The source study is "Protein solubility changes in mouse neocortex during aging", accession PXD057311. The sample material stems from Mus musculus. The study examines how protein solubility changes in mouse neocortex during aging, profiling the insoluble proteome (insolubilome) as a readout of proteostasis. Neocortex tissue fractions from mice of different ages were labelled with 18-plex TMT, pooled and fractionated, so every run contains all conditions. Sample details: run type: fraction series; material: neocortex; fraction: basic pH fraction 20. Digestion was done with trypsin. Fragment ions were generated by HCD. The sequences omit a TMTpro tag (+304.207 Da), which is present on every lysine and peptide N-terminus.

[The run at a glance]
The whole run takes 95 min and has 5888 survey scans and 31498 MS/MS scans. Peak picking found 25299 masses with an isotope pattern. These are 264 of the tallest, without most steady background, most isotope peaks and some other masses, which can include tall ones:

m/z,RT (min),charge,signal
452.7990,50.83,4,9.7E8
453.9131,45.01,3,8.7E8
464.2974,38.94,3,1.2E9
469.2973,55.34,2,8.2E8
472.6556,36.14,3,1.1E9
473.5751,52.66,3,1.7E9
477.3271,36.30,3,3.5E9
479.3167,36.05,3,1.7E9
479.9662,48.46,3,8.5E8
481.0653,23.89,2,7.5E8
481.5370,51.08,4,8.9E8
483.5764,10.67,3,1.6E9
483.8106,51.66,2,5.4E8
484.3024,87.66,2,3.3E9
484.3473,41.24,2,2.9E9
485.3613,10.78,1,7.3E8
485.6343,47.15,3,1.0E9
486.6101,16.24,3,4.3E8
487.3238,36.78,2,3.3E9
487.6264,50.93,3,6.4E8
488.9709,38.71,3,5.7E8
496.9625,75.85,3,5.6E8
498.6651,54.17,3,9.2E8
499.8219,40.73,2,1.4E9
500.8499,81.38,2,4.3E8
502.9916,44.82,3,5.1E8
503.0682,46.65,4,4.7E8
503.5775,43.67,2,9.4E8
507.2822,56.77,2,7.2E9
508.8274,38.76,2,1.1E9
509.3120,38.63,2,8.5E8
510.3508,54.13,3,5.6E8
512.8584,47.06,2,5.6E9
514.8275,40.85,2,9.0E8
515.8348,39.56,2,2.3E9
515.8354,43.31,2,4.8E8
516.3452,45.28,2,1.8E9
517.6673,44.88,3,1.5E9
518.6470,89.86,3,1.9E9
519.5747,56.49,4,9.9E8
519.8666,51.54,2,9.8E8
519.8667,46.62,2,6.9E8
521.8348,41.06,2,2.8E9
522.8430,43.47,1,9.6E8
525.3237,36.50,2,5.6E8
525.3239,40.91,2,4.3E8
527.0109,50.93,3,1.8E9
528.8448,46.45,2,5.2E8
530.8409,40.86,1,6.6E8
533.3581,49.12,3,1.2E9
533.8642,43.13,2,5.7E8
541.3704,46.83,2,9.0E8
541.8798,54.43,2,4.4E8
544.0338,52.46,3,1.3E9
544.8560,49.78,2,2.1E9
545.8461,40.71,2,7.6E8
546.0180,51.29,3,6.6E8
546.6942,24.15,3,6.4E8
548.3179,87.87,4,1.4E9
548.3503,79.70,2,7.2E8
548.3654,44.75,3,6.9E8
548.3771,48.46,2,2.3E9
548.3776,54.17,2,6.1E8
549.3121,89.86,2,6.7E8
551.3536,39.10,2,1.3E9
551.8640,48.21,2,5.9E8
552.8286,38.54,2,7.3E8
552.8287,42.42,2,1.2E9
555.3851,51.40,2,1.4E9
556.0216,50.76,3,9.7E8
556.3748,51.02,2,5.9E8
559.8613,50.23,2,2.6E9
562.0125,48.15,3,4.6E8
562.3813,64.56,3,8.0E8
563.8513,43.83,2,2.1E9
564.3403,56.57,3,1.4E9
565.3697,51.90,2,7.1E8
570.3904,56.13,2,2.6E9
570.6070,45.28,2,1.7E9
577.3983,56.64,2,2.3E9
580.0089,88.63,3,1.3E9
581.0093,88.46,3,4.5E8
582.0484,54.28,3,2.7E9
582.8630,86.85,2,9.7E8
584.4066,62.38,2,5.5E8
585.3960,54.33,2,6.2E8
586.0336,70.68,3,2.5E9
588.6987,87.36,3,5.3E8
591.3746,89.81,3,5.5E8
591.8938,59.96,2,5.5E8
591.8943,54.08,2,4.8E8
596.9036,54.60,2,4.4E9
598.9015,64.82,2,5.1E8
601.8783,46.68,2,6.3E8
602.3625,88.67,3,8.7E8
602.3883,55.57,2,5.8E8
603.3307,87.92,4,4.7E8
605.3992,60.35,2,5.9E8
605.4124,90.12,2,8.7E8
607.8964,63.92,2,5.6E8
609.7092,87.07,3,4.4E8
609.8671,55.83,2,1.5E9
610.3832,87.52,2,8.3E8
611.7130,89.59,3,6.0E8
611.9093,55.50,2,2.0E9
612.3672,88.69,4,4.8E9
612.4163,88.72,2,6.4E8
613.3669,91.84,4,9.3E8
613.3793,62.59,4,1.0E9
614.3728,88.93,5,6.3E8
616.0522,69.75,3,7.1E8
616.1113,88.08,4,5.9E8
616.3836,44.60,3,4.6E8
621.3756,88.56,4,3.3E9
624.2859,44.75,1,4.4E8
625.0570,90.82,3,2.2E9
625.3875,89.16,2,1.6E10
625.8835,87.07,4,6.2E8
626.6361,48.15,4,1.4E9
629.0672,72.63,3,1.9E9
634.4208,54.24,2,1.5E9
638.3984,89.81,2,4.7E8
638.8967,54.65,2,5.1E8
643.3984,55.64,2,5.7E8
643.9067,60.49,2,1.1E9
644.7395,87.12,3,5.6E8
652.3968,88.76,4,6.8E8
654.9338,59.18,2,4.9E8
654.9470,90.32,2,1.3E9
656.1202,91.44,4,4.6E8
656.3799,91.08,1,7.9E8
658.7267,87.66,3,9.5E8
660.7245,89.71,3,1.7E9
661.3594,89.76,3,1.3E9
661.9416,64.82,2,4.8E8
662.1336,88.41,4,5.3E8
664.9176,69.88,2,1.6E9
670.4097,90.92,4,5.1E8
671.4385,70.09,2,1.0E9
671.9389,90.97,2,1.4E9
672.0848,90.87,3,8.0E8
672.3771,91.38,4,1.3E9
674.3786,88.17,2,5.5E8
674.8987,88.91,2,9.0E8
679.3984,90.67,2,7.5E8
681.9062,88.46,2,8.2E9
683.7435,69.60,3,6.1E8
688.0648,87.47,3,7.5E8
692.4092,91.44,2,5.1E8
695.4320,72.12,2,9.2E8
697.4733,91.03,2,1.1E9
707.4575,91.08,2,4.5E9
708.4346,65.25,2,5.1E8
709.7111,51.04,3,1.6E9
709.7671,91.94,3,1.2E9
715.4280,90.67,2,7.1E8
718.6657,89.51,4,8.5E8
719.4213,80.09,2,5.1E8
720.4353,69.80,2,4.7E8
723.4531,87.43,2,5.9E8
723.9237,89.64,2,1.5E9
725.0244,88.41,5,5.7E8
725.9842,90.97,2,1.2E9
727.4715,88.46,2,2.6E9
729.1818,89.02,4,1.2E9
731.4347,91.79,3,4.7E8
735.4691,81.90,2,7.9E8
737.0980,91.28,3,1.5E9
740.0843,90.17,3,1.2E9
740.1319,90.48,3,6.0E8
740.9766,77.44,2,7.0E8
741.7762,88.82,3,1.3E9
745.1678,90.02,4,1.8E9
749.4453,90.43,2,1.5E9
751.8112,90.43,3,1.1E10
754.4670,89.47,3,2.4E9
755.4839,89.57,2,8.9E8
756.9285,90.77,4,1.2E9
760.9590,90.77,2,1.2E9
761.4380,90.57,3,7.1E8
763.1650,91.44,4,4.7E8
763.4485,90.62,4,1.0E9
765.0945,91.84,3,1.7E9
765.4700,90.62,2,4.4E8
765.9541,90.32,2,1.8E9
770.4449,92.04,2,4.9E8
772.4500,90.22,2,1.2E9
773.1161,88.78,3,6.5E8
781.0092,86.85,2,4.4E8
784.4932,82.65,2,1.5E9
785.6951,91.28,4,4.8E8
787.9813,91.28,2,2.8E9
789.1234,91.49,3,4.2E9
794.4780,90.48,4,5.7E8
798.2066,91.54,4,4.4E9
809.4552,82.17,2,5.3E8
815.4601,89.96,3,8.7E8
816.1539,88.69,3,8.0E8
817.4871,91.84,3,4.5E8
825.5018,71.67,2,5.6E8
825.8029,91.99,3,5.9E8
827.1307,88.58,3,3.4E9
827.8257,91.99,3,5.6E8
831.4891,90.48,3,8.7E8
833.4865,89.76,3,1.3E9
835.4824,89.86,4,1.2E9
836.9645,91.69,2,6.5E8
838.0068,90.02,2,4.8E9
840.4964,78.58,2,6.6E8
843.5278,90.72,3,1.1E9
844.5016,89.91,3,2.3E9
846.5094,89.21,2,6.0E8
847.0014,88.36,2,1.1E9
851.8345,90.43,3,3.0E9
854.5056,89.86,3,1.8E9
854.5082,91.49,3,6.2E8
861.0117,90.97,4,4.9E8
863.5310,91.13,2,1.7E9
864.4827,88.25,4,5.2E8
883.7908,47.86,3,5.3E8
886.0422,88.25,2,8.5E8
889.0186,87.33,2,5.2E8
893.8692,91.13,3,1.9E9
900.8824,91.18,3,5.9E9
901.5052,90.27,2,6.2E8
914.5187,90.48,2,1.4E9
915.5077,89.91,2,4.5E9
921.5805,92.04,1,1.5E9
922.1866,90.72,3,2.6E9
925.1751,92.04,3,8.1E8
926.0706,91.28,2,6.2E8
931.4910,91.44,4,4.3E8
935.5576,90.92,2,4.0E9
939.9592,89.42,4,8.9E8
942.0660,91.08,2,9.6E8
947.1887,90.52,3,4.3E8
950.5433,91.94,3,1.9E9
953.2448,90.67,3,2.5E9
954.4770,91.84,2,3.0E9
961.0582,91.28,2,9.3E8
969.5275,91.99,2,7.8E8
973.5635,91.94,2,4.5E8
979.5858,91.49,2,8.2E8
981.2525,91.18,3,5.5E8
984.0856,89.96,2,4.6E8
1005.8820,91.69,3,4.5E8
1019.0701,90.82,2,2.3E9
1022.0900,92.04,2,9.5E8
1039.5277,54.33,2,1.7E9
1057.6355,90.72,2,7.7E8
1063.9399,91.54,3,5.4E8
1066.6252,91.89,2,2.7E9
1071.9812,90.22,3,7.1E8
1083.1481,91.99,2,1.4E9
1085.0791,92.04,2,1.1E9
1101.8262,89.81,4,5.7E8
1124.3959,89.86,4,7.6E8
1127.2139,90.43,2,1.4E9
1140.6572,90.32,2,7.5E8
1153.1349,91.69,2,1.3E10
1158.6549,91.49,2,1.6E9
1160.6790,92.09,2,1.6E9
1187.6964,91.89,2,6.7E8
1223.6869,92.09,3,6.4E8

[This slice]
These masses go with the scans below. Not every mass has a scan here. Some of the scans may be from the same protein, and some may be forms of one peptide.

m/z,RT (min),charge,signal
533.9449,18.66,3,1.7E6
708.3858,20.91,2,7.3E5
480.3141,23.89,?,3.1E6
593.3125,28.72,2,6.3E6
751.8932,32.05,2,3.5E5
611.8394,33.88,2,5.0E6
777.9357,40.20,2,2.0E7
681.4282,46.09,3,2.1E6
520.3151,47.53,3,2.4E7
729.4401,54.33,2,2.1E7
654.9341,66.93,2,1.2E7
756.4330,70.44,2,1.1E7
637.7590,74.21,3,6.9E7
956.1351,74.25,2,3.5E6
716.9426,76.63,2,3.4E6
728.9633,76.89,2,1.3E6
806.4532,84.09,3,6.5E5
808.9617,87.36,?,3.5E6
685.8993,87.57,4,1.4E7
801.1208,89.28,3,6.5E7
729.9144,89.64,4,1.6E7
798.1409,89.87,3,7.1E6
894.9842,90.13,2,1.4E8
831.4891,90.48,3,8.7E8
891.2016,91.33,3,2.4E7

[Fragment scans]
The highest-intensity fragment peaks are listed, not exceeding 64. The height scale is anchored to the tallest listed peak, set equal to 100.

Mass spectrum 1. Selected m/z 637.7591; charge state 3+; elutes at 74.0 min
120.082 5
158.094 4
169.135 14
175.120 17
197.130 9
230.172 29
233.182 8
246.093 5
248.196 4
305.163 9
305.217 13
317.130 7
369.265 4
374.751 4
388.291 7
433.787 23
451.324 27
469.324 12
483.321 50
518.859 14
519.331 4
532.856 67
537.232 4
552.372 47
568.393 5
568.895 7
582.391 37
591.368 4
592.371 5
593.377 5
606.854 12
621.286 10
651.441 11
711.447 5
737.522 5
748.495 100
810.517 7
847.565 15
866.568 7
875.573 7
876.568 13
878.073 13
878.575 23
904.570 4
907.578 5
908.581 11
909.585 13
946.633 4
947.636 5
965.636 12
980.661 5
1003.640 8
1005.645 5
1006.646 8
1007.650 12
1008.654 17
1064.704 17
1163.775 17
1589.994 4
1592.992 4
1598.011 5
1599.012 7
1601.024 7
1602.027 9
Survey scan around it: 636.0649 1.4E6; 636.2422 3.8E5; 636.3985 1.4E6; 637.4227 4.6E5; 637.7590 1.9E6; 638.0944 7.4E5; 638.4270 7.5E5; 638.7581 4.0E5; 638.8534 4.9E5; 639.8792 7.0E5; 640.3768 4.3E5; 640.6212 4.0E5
Labelled peaks: 451.324 y1 +K, 552.372 y2 +T, 651.441 y3 +V, 748.495 y4 +P, 374.751 y4++, 847.565 y5 +V, 946.633 y6 +V, 737.522 b1 +K, 369.265 b1++, 866.568 b2 +E, 433.787 b2++, 965.636 b3 +V, 483.321 b3++, 1064.704 b4 +V, 532.856 b4++, 1163.775 b5 +V, 582.391 b5++, 169.135 int VP-CO, 197.130 int VP, 305.217 cleaved tag, 947.636 y6 iso1
Plausible peptides: {"KEVVVPVTK": "99%"}
Protein: Echinoderm microtubule-associated protein-like 1 (Eml1, Q05BC3)

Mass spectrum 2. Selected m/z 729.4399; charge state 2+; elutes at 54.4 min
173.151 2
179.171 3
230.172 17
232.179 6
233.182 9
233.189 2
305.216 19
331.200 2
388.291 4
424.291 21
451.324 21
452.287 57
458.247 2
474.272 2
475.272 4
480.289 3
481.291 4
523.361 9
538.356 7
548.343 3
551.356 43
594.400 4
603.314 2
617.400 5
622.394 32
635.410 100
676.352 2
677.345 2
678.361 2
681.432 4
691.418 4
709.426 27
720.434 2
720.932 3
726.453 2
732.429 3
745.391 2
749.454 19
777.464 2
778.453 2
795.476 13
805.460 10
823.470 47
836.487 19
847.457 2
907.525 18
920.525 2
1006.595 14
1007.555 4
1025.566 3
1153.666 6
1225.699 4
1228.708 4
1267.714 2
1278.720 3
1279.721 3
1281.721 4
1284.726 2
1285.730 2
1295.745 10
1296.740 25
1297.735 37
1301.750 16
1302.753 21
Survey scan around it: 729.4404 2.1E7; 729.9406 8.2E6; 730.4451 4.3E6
Labelled peaks: 451.324 y1 +K, 538.356 y2 +S, 635.410 y3 +P, 749.454 y4 +N, 836.487 y5 +S, 907.525 y6 +A, 1006.595 y7 +V, 452.287 b1 +F, 551.356 b2 +V, 622.394 b3 +A, 709.426 b4 +S, 823.470 b5 +N, 920.525 b6 +P, 1007.555 b7 +S, 617.400 y3-H2O, 732.429 y4-NH3, 691.418 b4-H2O, 805.460 b5-H2O, 424.291 a1, 523.361 a2, 594.400 a3, 681.432 a4, 795.476 a5, 720.434 p-H2O++, 720.932 p-NH3++, 305.216 cleaved tag
Plausible peptides: {"FVASNPSK": "99%"}
Protein: Sodium channel protein type 8 subunit alpha (Scn8a, Q9WTU3)

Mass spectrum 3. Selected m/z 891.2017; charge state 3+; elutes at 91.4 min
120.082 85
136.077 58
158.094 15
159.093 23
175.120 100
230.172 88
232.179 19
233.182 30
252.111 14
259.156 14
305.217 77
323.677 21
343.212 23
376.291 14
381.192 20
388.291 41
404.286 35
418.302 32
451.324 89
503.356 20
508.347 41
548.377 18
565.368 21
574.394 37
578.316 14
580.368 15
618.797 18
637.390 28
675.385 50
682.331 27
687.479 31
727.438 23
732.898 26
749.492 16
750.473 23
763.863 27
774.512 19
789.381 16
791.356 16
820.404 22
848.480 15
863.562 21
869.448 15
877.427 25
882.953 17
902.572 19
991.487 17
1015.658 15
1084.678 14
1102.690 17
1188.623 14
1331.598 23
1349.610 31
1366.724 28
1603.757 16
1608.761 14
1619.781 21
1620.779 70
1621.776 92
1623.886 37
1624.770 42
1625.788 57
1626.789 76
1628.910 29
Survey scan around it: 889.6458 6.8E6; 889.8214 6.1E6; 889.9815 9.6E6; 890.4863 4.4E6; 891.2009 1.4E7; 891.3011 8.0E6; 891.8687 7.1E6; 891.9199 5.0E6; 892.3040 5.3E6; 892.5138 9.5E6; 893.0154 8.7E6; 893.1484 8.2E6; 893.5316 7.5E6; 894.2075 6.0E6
Labelled peaks: 451.324 y1 +K, 508.347 y2 +G, 637.390 y3 +E, 750.473 y4 +L, 863.562 y5 +L, 404.286 b1 +V, 503.356 b2 +V, 574.394 b3 +A, 687.479 b4 +L, 774.512 b5 +S, 902.572 b6 +Q, 1015.658 b7 +L, 1102.690 b8 +S, 848.480 b13++, 1084.678 b8-H2O, 376.291 a1, 305.217 cleaved tag
Plausible peptides: {"VVALSQLSVHNENLLLEGK": "99%"}
Protein: Nesprin-1 (Syne1, Q6ZWR6)

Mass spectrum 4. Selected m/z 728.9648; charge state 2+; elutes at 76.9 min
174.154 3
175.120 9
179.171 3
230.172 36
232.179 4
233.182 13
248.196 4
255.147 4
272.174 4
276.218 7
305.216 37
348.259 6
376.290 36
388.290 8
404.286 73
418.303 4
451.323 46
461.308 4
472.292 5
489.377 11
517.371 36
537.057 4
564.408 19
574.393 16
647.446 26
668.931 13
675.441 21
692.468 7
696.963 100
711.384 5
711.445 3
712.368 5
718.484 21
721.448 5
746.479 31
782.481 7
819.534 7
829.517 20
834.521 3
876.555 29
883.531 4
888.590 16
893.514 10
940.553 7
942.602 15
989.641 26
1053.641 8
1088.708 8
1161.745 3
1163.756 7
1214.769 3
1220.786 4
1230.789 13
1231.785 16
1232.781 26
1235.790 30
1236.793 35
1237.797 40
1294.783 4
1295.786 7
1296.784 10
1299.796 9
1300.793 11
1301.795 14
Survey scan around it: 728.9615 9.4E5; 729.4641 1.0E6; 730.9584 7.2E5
Labelled peaks: 451.323 y1 +K, 564.408 y2 +I, 711.445 y3 +M(ox), 782.481 y4 +A, 883.531 y5 +T, 940.553 y6 +G, 1053.641 y7 +I, 404.286 b1 +V, 517.371 b2 +I, 574.393 b3 +G, 675.441 b4 +T, 746.479 b5 +A, 893.514 b6 +M(ox), 819.534 y5-CH4SO, 876.555 y6-CH4SO, 989.641 y7-CH4SO, 829.517 b6-CH4SO, 942.602 b7-CH4SO, 376.290 a1, 489.377 a2, 647.446 a4, 718.484 a5, 696.963 p-CH4SO++, 305.216 cleaved tag
Plausible peptides: {"VIGTAM(ox)IK": "99%"}
Protein: Small ribosomal subunit protein uS17m (Mrps17, Q9CQE3)

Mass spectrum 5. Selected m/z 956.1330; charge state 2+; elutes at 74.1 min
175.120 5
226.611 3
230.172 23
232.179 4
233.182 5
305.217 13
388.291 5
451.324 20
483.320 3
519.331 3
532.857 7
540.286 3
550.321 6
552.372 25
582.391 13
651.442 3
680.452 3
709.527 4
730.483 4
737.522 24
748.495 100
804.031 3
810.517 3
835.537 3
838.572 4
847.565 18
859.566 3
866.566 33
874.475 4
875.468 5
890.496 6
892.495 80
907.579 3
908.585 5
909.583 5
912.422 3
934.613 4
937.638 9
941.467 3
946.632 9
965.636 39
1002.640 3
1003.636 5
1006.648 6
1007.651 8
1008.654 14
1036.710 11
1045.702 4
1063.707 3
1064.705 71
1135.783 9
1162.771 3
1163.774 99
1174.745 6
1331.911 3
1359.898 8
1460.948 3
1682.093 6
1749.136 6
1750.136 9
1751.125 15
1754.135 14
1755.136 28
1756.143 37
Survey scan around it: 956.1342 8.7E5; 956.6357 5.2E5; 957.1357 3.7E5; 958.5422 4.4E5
The same neutral mass as scan 1, in a different charge state and at about the same time. Shared peaks include that scan's b5, b5++, y1, y2, y3, y4, y5 and y6.
Labelled peaks: 451.324 y1 +K, 552.372 y2 +T, 651.442 y3 +V, 748.495 y4 +P, 847.565 y5 +V, 946.632 y6 +V, 1045.702 y7 +V, 1174.745 y8 +E, 737.522 b1 +K, 866.566 b2 +E, 965.636 b3 +V, 1064.705 b4 +V, 532.857 b4++, 1163.774 b5 +V, 582.391 b5++, 1359.898 b7 +PV, 680.452 b7++, 1460.948 b8 +T, 730.483 y4-H2O, 709.527 a1, 838.572 a2, 937.638 a3, 1036.710 a4, 1135.783 a5, 305.217 cleaved tag
Plausible peptides: {"KEVVVPVTK": "99%"}
Protein: Echinoderm microtubule-associated protein-like 1 (Eml1, Q05BC3)

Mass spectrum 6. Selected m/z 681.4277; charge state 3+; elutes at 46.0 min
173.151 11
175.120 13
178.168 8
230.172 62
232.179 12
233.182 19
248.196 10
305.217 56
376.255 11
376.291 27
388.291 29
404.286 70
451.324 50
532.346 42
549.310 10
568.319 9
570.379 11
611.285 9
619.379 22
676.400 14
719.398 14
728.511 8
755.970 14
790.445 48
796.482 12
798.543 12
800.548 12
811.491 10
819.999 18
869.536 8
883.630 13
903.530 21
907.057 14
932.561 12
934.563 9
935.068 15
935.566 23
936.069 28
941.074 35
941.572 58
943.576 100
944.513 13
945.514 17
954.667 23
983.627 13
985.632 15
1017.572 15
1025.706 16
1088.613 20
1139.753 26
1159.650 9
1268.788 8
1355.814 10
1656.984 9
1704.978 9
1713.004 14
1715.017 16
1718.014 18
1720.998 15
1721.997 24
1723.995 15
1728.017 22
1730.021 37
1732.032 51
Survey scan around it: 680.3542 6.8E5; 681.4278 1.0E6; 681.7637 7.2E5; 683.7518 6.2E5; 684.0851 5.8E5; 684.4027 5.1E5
Labelled peaks: 451.324 y1 +K, 1139.753 y4 +QKQ, 570.379 y4++, 755.970 y7++ +EEL, 790.445 b4, 903.530 b5 +L, 796.482 b8++ +QKQ, 305.217 cleaved tag
Plausible peptides: {"RAEELQKQK": "25%", "something unlisted": "75%"}
Protein: Nucleobindin-2 (Nucb2, P81117), if the peptide is right

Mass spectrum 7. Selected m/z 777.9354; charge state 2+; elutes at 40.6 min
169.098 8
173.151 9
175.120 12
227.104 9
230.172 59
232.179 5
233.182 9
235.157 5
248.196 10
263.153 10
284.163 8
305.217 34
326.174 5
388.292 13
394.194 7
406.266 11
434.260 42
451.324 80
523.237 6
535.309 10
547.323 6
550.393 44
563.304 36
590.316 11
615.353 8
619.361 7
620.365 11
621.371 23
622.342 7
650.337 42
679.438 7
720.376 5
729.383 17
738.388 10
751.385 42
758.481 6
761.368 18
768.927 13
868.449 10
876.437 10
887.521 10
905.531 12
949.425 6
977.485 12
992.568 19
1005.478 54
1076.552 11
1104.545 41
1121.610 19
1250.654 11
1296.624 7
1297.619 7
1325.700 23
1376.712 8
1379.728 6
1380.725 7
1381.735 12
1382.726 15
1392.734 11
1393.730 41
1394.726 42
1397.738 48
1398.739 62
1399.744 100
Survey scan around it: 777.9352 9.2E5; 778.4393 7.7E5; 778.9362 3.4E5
Labelled peaks: 451.324 y1 +K, 550.393 y2 +V, 679.438 y3 +E, 905.531 y5 +EP, 992.568 y6 +S, 1121.610 y7 +E, 434.260 b1 +E, 563.304 b2 +E, 650.337 b3 +S, 876.437 b5 +EP, 1005.478 b6 +E, 1104.545 b7 +V, 758.481 y4-H2O, 887.521 y5-H2O, 761.368 b4-H2O, 406.266 a1, 535.309 a2, 622.342 a3, 977.485 a6, 1076.552 a7, 768.927 p-H2O++, 326.174 int PEV, 305.217 cleaved tag
Plausible peptides: {"EESEPEVK": "95%"}
Protein: Microtubule-associated protein 1A (Map1a, Q9QYR6)

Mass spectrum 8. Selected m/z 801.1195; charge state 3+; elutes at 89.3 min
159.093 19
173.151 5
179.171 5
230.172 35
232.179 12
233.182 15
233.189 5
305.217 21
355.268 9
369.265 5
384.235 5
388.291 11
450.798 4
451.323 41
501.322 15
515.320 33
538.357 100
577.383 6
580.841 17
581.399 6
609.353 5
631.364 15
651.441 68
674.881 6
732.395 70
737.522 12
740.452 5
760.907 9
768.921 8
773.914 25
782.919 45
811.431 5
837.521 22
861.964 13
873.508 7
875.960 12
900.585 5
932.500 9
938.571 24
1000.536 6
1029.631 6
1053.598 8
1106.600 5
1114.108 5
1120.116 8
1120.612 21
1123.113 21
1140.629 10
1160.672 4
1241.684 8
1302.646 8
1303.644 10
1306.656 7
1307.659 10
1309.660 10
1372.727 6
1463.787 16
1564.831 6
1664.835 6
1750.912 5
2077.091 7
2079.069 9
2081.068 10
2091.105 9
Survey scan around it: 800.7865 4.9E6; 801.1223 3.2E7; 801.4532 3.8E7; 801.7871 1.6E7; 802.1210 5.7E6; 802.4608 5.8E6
Labelled peaks: 451.323 y1 +K, 538.357 y2 +S, 651.441 y3 +L, 837.521 y4 +W, 938.571 y5 +T, 1053.598 y6 +D, 1140.629 y7 +S, 1241.684 y8 +T, 1372.727 y9 +M, 1664.835 y11 +YE, 737.522 b1 +K, 369.265 b1++, 900.585 b2 +Y, 450.798 b2++, 1029.631 b3 +E, 515.320 b3++, 1160.672 b4 +M, 580.841 b4++, 631.364 b5++ +T, 674.881 b6++ +S, 1463.787 b7 +D, 732.395 b7++, 1564.831 b8 +T, 782.919 b8++, 1750.912 b9 +W, 875.960 b9++, 932.500 b10++ +L, 773.914 b8-H2O++, 159.093 immonium W, 305.217 cleaved tag
Plausible peptides: {"KYEMTSDTWLSK": "99%"}
Protein: Inactive dipeptidyl peptidase 10 (Dpp10, Q6NXK7)

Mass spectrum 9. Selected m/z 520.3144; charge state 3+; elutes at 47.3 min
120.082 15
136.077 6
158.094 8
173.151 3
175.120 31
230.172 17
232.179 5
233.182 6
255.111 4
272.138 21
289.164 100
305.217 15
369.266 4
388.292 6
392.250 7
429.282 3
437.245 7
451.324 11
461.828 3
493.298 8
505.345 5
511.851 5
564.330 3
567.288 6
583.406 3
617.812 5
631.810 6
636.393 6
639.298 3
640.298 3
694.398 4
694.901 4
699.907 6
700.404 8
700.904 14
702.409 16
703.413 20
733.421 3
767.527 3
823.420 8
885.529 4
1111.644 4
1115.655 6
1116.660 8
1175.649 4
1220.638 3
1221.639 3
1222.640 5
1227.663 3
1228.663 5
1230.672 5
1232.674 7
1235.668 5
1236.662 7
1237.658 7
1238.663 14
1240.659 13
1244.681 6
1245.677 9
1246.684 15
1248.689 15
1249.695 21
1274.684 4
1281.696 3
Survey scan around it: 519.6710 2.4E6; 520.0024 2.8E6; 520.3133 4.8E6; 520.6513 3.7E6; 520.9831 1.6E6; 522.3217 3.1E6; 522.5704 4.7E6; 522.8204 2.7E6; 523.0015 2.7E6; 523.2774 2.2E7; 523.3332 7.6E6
Labelled peaks: 175.120 y1 +R, 289.164 y2 +N, 369.266 b1++ +K, 158.094 y1-NH3, 272.138 y2-NH3, 120.082 immonium F, 305.217 cleaved tag
Plausible peptides: {"KALSFDNR": "80%", "something unlisted": "20%"}
Protein: Protein kinase C epsilon type (Prkce, P16054), if the peptide is right

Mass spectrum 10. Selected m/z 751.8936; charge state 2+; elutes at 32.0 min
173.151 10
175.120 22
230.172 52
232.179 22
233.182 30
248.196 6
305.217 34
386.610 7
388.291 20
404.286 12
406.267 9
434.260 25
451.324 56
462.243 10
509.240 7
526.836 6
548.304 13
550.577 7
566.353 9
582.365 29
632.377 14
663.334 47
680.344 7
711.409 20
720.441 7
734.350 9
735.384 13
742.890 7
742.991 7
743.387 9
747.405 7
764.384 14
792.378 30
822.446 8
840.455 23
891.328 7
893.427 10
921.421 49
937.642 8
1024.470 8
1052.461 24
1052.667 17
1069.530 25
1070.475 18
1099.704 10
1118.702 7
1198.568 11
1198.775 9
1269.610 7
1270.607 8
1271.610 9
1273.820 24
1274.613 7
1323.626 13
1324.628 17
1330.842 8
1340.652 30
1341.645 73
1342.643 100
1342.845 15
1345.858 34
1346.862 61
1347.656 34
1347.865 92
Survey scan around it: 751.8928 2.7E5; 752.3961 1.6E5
Labelled peaks: 451.324 y1 +K, 582.365 y2 +M, 711.409 y3 +E, 840.455 y4 +E, 1069.530 y6 +ND, 434.260 b1 +E, 548.304 b2 +N, 663.334 b3 +D, 792.378 b4 +E, 921.421 b5 +E, 1052.461 b6 +M, 822.446 y4-H2O, 406.267 a1, 764.384 a4, 893.427 a5, 1024.470 a6, 742.890 p-H2O++, 743.387 p-NH3++, 305.217 cleaved tag
Plausible peptides: {"ENDEEMK": "99%"}
Protein: Bromodomain-containing protein 1 (Brd1, G5E8P1)

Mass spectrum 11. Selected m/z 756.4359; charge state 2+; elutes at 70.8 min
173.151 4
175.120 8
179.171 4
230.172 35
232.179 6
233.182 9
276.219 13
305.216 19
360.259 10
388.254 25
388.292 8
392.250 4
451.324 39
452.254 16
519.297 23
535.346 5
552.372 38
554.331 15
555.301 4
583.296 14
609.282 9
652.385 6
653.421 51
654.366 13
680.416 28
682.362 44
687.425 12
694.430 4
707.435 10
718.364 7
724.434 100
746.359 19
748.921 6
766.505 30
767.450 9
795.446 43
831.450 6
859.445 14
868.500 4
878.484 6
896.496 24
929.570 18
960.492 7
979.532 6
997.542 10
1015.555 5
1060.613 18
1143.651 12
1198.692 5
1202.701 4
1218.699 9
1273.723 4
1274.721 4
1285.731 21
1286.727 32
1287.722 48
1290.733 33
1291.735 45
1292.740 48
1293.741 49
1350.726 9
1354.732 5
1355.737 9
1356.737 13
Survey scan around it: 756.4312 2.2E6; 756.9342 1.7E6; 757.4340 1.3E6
Labelled peaks: 451.324 y1 +K, 552.372 y2 +T, 653.421 y3 +T, 766.505 y4 +L, 929.570 y5 +Y, 1060.613 y6 +M, 452.254 b1 +M(ox), 583.296 b2 +M, 746.359 b3 +Y, 859.445 b4 +L, 960.492 b5 +T, 535.346 y2-NH3, 519.297 b2-CH4SO, 682.362 b3-CH4SO, 795.446 b4-CH4SO, 896.496 b5-CH4SO, 997.542 b6-CH4SO, 555.301 a2, 718.364 a3, 831.450 a4, 724.434 p-CH4SO++, 305.216 cleaved tag
Plausible peptides: {"M(ox)MYLTTK": "99%"}
Protein: MAGUK p55 subfamily member 2 (Mpp2, Q9WV34)

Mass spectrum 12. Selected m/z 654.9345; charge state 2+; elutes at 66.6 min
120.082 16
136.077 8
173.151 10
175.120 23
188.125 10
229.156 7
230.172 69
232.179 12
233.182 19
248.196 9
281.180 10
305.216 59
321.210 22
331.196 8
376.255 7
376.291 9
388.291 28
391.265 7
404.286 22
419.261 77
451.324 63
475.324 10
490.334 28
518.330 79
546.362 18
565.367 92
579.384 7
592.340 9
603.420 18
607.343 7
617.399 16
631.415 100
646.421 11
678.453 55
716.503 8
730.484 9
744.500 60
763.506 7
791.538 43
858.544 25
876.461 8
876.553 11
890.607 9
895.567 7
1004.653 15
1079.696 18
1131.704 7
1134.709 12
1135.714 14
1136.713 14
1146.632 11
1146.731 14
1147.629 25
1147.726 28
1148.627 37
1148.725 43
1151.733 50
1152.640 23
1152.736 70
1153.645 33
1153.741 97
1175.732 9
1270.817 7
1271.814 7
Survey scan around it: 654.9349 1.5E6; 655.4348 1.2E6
Labelled peaks: 451.324 y1 +K, 579.384 y2 +Q, 763.506 y4 +AL, 404.286 b1 +V, 475.324 b2 +A, 546.362 b3 +A, 617.399 b4 +A, 730.484 b5 +L, 858.544 b6 +Q, 376.291 a1, 646.421 p-NH3++, 305.216 cleaved tag
Plausible peptides: {"VAAALQK": "90%"}
Protein: Sciellin (Scel, Q9EQG3)

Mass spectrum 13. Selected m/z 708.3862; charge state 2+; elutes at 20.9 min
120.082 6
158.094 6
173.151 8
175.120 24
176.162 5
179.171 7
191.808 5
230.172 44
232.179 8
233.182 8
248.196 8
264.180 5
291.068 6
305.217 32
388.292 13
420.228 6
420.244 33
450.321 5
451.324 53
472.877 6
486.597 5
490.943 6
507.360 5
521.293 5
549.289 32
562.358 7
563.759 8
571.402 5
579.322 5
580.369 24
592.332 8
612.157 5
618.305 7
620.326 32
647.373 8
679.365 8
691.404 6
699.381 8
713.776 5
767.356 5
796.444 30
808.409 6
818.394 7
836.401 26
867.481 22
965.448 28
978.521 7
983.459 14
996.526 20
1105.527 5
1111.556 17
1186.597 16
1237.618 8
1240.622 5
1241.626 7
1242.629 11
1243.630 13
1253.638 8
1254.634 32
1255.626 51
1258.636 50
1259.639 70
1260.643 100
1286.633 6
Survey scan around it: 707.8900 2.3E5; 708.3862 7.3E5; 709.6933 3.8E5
Labelled peaks: 451.324 y1 +K, 580.369 y2 +E, 796.444 y4 +SE, 867.481 y5 +A, 996.526 y6 +E, 420.244 b1 +D, 549.289 b2 +E, 620.326 b3 +A, 836.401 b5 +SE, 965.448 b6 +E, 562.358 y2-H2O, 691.404 y3-H2O, 978.521 y6-H2O, 818.394 b5-H2O, 521.293 a2, 592.332 a3, 808.409 a5, 699.381 p-H2O++, 305.217 cleaved tag
Plausible peptides: {"DEASEEK": "95%"}
Protein: Microtubule-associated protein 1A (Map1a, Q9QYR6)

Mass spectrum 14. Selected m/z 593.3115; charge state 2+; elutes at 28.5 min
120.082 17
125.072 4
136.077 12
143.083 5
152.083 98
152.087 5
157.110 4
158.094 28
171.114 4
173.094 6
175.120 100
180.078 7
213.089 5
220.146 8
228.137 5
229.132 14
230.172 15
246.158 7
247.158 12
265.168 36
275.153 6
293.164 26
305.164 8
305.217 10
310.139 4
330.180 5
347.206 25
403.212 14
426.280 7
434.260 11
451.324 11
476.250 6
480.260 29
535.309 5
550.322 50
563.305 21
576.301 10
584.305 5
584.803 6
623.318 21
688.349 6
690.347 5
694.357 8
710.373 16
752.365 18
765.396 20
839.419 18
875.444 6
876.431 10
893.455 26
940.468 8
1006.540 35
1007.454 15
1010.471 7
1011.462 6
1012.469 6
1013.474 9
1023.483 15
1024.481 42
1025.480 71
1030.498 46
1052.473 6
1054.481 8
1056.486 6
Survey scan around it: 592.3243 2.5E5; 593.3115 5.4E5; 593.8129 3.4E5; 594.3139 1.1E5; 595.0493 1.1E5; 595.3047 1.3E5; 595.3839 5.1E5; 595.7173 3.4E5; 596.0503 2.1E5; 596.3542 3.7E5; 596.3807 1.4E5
Labelled peaks: 175.120 y1 +R, 246.158 y2 +A, 347.206 y3 +T, 476.250 y4 +E, 623.318 y5 +F, 752.365 y6 +E, 434.260 b1 +E, 563.305 b2 +E, 710.373 b3 +F, 839.419 b4 +E, 940.468 b5 +T, 157.110 y1-H2O, 158.094 y1-NH3, 229.132 y2-NH3, 330.180 y3-NH3, 535.309 a2, 584.305 p-H2O++, 584.803 p-NH3++, 120.082 immonium F, 305.217 cleaved tag
Plausible peptides: {"EEFETAR": "99%"}
Protein: Nesprin-1 (Syne1, Q6ZWR6)

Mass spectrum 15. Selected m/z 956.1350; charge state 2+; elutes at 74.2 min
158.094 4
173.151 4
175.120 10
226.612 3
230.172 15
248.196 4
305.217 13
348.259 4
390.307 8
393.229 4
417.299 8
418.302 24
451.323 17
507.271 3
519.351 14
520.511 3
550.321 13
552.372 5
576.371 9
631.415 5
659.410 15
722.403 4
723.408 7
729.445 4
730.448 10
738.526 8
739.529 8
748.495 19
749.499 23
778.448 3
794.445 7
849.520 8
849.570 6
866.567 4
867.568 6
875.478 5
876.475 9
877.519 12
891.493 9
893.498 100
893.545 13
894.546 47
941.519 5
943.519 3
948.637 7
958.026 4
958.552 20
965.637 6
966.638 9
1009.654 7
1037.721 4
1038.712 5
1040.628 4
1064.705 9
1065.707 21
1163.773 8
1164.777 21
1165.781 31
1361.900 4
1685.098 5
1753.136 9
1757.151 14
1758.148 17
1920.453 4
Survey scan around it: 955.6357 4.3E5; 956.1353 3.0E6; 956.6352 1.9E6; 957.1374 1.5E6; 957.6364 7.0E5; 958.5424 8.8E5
The same neutral mass as scan 1, in a different charge state and at about the same time. Shared peaks include scan 1's b2, b3, b4, b5, y1, y2 and y4.
Labelled peaks: 451.323 y1 +K, 552.372 y2 +T, 748.495 y4 +PV, 866.567 b2 +KE, 965.637 b3 +V, 1064.705 b4 +V, 1163.773 b5 +V, 305.217 cleaved tag
Plausible peptides: {"KEVVVPVTK": "90%"}
Protein: Echinoderm microtubule-associated protein-like 1 (Eml1, Q05BC3)

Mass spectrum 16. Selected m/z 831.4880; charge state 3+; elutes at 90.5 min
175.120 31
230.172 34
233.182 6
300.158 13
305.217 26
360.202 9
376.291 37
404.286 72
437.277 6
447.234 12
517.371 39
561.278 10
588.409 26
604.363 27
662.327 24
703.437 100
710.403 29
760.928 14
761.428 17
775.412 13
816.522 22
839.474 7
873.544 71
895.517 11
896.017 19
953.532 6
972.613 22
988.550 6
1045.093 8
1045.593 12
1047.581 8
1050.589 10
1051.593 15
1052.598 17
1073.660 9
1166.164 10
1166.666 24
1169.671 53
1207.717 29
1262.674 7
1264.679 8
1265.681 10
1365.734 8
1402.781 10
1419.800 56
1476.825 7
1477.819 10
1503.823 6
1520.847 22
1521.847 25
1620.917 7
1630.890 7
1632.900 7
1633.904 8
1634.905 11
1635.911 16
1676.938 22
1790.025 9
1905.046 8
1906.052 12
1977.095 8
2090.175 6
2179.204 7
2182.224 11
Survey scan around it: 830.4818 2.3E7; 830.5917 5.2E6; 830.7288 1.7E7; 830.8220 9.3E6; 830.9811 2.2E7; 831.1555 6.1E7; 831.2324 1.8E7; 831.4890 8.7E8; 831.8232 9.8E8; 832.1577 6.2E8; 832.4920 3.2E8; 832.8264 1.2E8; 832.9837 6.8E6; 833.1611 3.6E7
Labelled peaks: 175.120 y1 +R, 360.202 y3 +GQ, 447.234 y4 +S, 561.278 y5 +N, 662.327 y6 +T, 775.412 y7 +I, 1207.717 y8 +K, 604.363 y8++, 1419.800 y10 +PD, 710.403 y10++, 1520.847 y11 +T, 760.928 y11++, 1676.938 y13 +GV, 1790.025 y14 +L, 895.517 y14++, 1905.046 y15 +D, 988.550 y16++ +A, 1045.093 y17++ +L, 404.286 b1 +V, 517.371 b2 +L, 588.409 b3 +A, 703.437 b4 +D, 816.522 b5 +L, 873.544 b6 +G, 972.613 b7 +V, 1073.660 b8 +T, 1402.781 y10-NH3, 1503.823 y11-NH3, 376.291 a1, 300.158 int LAD, 305.217 cleaved tag, 761.428 y11++ iso1, 896.017 y14++ iso1, 1045.593 y17++ iso1, 1521.847 y11 iso1, 1906.052 y15 iso1
Plausible peptides: {"VLADLGVTPDKITNSGQR": "99%"}
Protein: Protein kinase C epsilon type (Prkce, P16054)

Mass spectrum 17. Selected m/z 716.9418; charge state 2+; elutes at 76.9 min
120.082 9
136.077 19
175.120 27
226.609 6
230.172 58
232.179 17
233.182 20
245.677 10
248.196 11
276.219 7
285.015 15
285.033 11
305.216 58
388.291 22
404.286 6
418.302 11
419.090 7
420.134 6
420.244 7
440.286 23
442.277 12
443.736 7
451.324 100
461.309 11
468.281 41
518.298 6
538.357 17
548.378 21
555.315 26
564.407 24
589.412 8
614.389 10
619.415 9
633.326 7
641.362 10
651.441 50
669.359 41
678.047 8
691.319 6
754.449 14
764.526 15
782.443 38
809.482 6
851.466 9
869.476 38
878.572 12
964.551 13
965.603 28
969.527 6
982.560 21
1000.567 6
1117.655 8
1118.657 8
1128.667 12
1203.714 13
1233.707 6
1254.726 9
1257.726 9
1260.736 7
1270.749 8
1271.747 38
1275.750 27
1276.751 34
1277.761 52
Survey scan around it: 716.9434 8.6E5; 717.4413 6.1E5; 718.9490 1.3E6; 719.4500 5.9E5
Labelled peaks: 451.324 y1 +K, 564.407 y2 +L, 651.441 y3 +S, 764.526 y4 +L, 878.572 y5 +N, 965.603 y6 +S, 468.281 b1 +Y, 555.315 b2 +S, 669.359 b3 +N, 782.443 b4 +L, 869.476 b5 +S, 982.560 b6 +L, 851.466 b5-H2O, 964.551 b6-H2O, 440.286 a1, 641.362 a3, 754.449 a4, 136.077 immonium Y, 305.216 cleaved tag
Plausible peptides: {"YSNLSLK": "99%"}
Protein: Embigin (Emb, P21995)

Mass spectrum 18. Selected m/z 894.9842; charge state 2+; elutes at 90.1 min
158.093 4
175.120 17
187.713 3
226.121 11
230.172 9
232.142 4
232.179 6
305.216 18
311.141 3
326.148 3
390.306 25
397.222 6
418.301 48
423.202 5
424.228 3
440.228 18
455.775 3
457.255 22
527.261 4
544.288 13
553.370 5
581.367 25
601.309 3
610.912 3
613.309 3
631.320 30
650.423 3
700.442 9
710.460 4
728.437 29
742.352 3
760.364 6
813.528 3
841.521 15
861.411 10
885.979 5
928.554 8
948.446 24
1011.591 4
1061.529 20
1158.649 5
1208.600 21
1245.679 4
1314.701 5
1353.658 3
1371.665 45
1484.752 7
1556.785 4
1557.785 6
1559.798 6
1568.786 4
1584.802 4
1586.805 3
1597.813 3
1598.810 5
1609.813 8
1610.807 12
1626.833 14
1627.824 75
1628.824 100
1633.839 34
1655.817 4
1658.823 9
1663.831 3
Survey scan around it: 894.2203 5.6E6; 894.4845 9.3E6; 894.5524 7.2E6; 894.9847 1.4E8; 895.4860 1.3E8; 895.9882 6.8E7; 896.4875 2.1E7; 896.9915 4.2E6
Labelled peaks: 175.120 y1 +R, 232.142 y2 +G, 457.255 y4 +PQ, 544.288 y5 +S, 631.320 y6 +S, 760.364 y7 +E, 861.411 y8 +T, 948.446 y9 +S, 1061.529 y10 +L, 1208.600 y11 +F, 1371.665 y12 +Y, 418.301 b1 +I, 581.367 b2 +Y, 728.437 b3 +F, 841.521 b4 +L, 928.554 b5 +S, 1158.649 b7 +TE, 1245.679 b8 +S, 158.093 y1-NH3, 440.228 y4-NH3, 527.261 y5-NH3, 613.309 y6-H2O, 742.352 y7-H2O, 1353.658 y12-H2O, 1011.591 b6-H2O, 1314.701 b9-H2O, 1597.813 b12-NH3, 390.306 a1, 553.370 a2, 700.442 a3, 813.528 a4, 885.979 p-H2O++, 226.121 int PQ, 311.141 int YF, 424.228 int YFL, 305.216 cleaved tag, 1598.810 b12-NH3 iso1
Plausible peptides: {"IYFLSTESSPQGR": "99%"}
Protein: Inactive dipeptidyl peptidase 10 (Dpp10, Q6NXK7)

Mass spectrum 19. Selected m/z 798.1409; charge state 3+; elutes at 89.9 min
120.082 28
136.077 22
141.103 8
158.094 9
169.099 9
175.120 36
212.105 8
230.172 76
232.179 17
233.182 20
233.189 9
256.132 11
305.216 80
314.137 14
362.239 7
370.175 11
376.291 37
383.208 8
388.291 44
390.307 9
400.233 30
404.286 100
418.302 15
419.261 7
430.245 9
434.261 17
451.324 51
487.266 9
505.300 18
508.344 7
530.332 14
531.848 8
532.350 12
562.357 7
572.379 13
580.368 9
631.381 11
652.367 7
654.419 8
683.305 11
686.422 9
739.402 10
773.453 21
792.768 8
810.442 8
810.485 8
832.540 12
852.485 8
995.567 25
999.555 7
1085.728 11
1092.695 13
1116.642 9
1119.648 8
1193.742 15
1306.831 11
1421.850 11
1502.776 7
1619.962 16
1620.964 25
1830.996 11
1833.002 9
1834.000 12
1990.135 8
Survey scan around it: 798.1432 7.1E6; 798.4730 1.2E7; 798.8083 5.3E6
Labelled peaks: 175.120 y1 +R, 400.233 y3 +PQ, 832.540 y4 +K, 1092.695 y6 +FL, 1193.742 y7 +T, 1306.831 y8 +I, 1421.850 y9 +D, 1619.962 y11 +PT, 810.485 y11++, 404.286 b1 +V, 572.379 b3 +PA, 773.453 b5 +SN, 158.094 y1-NH3, 383.208 y3-NH3, 376.291 a1, 256.132 int PAS, 314.137 int PTD, 370.175 int PASN, 120.082 immonium F, 305.216 cleaved tag, 1620.964 y11 iso1
Plausible peptides: {"VPASNPTDITFLKPQR": "98%"}
Protein: Protein cordon-bleu (Cobl, Q5NBX1)

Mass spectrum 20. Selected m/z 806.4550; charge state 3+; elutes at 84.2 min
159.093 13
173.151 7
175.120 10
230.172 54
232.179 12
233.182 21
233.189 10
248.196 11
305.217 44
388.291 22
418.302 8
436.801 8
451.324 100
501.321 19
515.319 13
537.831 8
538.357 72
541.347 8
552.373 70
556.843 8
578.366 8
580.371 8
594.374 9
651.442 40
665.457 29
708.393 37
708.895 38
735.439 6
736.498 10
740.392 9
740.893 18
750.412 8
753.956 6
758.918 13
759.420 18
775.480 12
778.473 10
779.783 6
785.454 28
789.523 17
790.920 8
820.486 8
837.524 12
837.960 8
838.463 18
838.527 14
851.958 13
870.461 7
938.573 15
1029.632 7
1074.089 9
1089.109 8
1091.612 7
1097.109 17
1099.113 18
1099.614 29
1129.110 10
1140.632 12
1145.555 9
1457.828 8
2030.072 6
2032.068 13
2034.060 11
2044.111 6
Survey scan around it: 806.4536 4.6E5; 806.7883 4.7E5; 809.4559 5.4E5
Relative to scan 8, the neutral mass is about 16.01 Da heavier. Recurring here: that scan's b3, b3++, y1, y2, y3, y4, y5 and y7. Shifted by that mass, divided by the ion's charge: that scan's b7++ to 740.392, b8++ to 790.920.
Labelled peaks: 451.324 y1 +K, 538.357 y2 +S, 651.442 y3 +L, 837.524 y4 +W, 938.573 y5 +T, 1140.632 y7 +SD, 1029.632 b3 +KYE, 515.319 b3++, 740.392 b7++, 790.920 b8++ +T, 159.093 immonium W, 305.217 cleaved tag
Plausible peptides: {"KYEM(ox)TSDTWLSK": "99%"}
Protein: Inactive dipeptidyl peptidase 10 (Dpp10, Q6NXK7)

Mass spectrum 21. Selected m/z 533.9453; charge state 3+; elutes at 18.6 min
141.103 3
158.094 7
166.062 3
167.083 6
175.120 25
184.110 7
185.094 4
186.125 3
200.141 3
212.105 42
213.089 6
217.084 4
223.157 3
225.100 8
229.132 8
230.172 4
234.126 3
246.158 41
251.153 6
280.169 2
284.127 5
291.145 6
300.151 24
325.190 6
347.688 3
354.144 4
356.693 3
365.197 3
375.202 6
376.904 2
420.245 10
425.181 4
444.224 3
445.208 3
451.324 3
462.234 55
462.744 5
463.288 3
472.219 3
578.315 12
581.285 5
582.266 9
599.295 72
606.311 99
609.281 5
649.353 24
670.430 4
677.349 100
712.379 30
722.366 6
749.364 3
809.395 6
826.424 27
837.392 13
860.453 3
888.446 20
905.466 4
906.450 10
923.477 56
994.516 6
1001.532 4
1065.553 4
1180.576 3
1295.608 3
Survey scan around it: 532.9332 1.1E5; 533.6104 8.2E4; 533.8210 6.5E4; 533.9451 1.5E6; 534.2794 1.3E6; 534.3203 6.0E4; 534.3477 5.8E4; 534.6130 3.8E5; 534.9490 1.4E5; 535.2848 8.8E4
Labelled peaks: 175.120 y1 +R, 246.158 y2 +A, 375.202 y3 +E, 462.234 y4 +S, 599.295 y5 +H, 300.151 y5++, 712.379 y6 +L, 356.693 y6++, 826.424 y7 +N, 923.477 y8 +P, 994.516 y9 +A, 1065.553 y10 +A, 1180.576 y11 +D, 420.245 b1 +D, 606.311 b3 +DA, 677.349 b4 +A, 888.446 b6 +PN, 1001.532 b7 +L, 158.094 y1-NH3, 229.132 y2-NH3, 444.224 y4-H2O, 445.208 y4-NH3, 581.285 y5-H2O, 582.266 y5-NH3, 291.145 y5-H2O++, 347.688 y6-H2O++, 809.395 y7-NH3, 905.466 y8-H2O, 906.450 y8-NH3, 578.315 a3, 649.353 a4, 860.453 a6, 184.110 int PN-CO, 212.105 int PN, 217.084 int SE, 223.157 int LH-CO, 225.100 int HS, 251.153 int LH, 325.190 int PNL, 354.144 int HSE, 365.197 int NLH, 425.181 int HSEA
Plausible peptides: {"DDAAPNLHSEAR": "99%"}
Protein: Protein cordon-bleu (Cobl, Q5NBX1)

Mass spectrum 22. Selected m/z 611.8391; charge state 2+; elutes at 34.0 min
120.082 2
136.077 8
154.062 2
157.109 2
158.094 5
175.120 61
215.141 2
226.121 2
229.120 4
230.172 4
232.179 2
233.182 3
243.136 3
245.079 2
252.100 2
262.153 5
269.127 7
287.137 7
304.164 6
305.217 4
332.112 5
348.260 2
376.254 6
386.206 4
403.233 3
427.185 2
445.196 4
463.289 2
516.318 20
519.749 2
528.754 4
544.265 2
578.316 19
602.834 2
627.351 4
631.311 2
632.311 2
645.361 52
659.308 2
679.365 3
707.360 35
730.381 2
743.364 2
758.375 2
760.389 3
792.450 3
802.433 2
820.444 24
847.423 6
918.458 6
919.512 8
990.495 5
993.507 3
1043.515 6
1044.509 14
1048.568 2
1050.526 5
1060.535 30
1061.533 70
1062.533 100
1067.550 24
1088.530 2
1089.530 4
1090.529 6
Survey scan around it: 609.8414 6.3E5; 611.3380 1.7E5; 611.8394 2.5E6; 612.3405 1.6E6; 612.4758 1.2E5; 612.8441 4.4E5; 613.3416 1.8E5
Labelled peaks: 175.120 y1 +R, 304.164 y2 +E, 403.233 y3 +V, 516.318 y4 +L, 645.361 y5 +E, 760.389 y6 +D, 847.423 y7 +S, 376.254 b1 +A, 463.289 b2 +S, 578.316 b3 +D, 707.360 b4 +E, 820.444 b5 +L, 919.512 b6 +V, 157.109 y1-H2O, 158.094 y1-NH3, 287.137 y2-NH3, 386.206 y3-NH3, 627.351 y5-H2O, 743.364 y6-NH3, 802.433 b5-H2O, 348.260 a1, 679.365 a4, 792.450 a5, 602.834 p-H2O++, 215.141 int EL-CO, 229.120 int VE, 243.136 int EL, 245.079 int DE, 332.112 int SDE, 445.196 int SDEL, 305.217 cleaved tag
Plausible peptides: {"ASDELVER": "99%"}
Protein: Sentrin-specific protease 7 (Senp7, Q8BUH8)

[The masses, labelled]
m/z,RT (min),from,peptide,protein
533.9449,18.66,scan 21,DDAAPNLHSEAR,Cobl
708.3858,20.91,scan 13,DEASEEK,Map1a
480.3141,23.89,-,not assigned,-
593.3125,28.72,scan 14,EEFETAR,Syne1
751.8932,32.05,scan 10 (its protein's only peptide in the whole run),ENDEEMK,Brd1 (rests on one peptide)
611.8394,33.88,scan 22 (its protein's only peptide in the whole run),ASDELVER,Senp7 (rests on one peptide)
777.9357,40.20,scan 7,EESEPEVK,Map1a
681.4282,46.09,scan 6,RAEELQKQK (only a guess),"Nucb2, if the peptide is right"
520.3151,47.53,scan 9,KALSFDNR (uncertain),"Prkce, if the peptide is right"
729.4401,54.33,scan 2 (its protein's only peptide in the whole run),FVASNPSK,Scn8a (rests on one peptide)
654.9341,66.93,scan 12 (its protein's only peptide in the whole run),VAAALQK,Scel (rests on one peptide)
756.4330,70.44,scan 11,M(ox)MYLTTK,Mpp2
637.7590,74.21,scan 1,KEVVVPVTK,Eml1
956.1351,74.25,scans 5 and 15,KEVVVPVTK,Eml1
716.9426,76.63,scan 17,YSNLSLK,Emb
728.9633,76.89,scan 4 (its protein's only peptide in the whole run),VIGTAM(ox)IK,Mrps17 (rests on one peptide)
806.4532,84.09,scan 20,KYEM(ox)TSDTWLSK,Dpp10
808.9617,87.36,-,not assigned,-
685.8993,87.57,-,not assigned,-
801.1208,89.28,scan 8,KYEMTSDTWLSK,Dpp10
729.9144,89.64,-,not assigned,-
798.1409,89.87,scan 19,VPASNPTDITFLKPQR,Cobl
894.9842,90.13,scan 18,IYFLSTESSPQGR,Dpp10
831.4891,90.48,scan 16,VLADLGVTPDKITNSGQR,Prkce
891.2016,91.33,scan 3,VVALSQLSVHNENLLLEGK,Syne1

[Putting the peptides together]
- Scans 3 and 14: 2 peptides of Nesprin-1 (Syne1, Q6ZWR6). These scans cover residues 6146-6164 and 8114-8120 of its 8799 residues.
- Scans 7 and 13: 2 peptides of Microtubule-associated protein 1A (Map1a, Q9QYR6). These scans cover residues 642-649 and 1513-1519 of its 2776 residues.
- Scans 8, 18 and 20: 2 peptides of Inactive dipeptidyl peptidase 10 (Dpp10, Q6NXK7). These scans cover residues 360-371 and 439-451 of its 797 residues.
- Scans 19 and 21: 2 peptides of Protein cordon-bleu (Cobl, Q5NBX1). These scans cover residues 923-938 and 988-999 of its 1337 residues.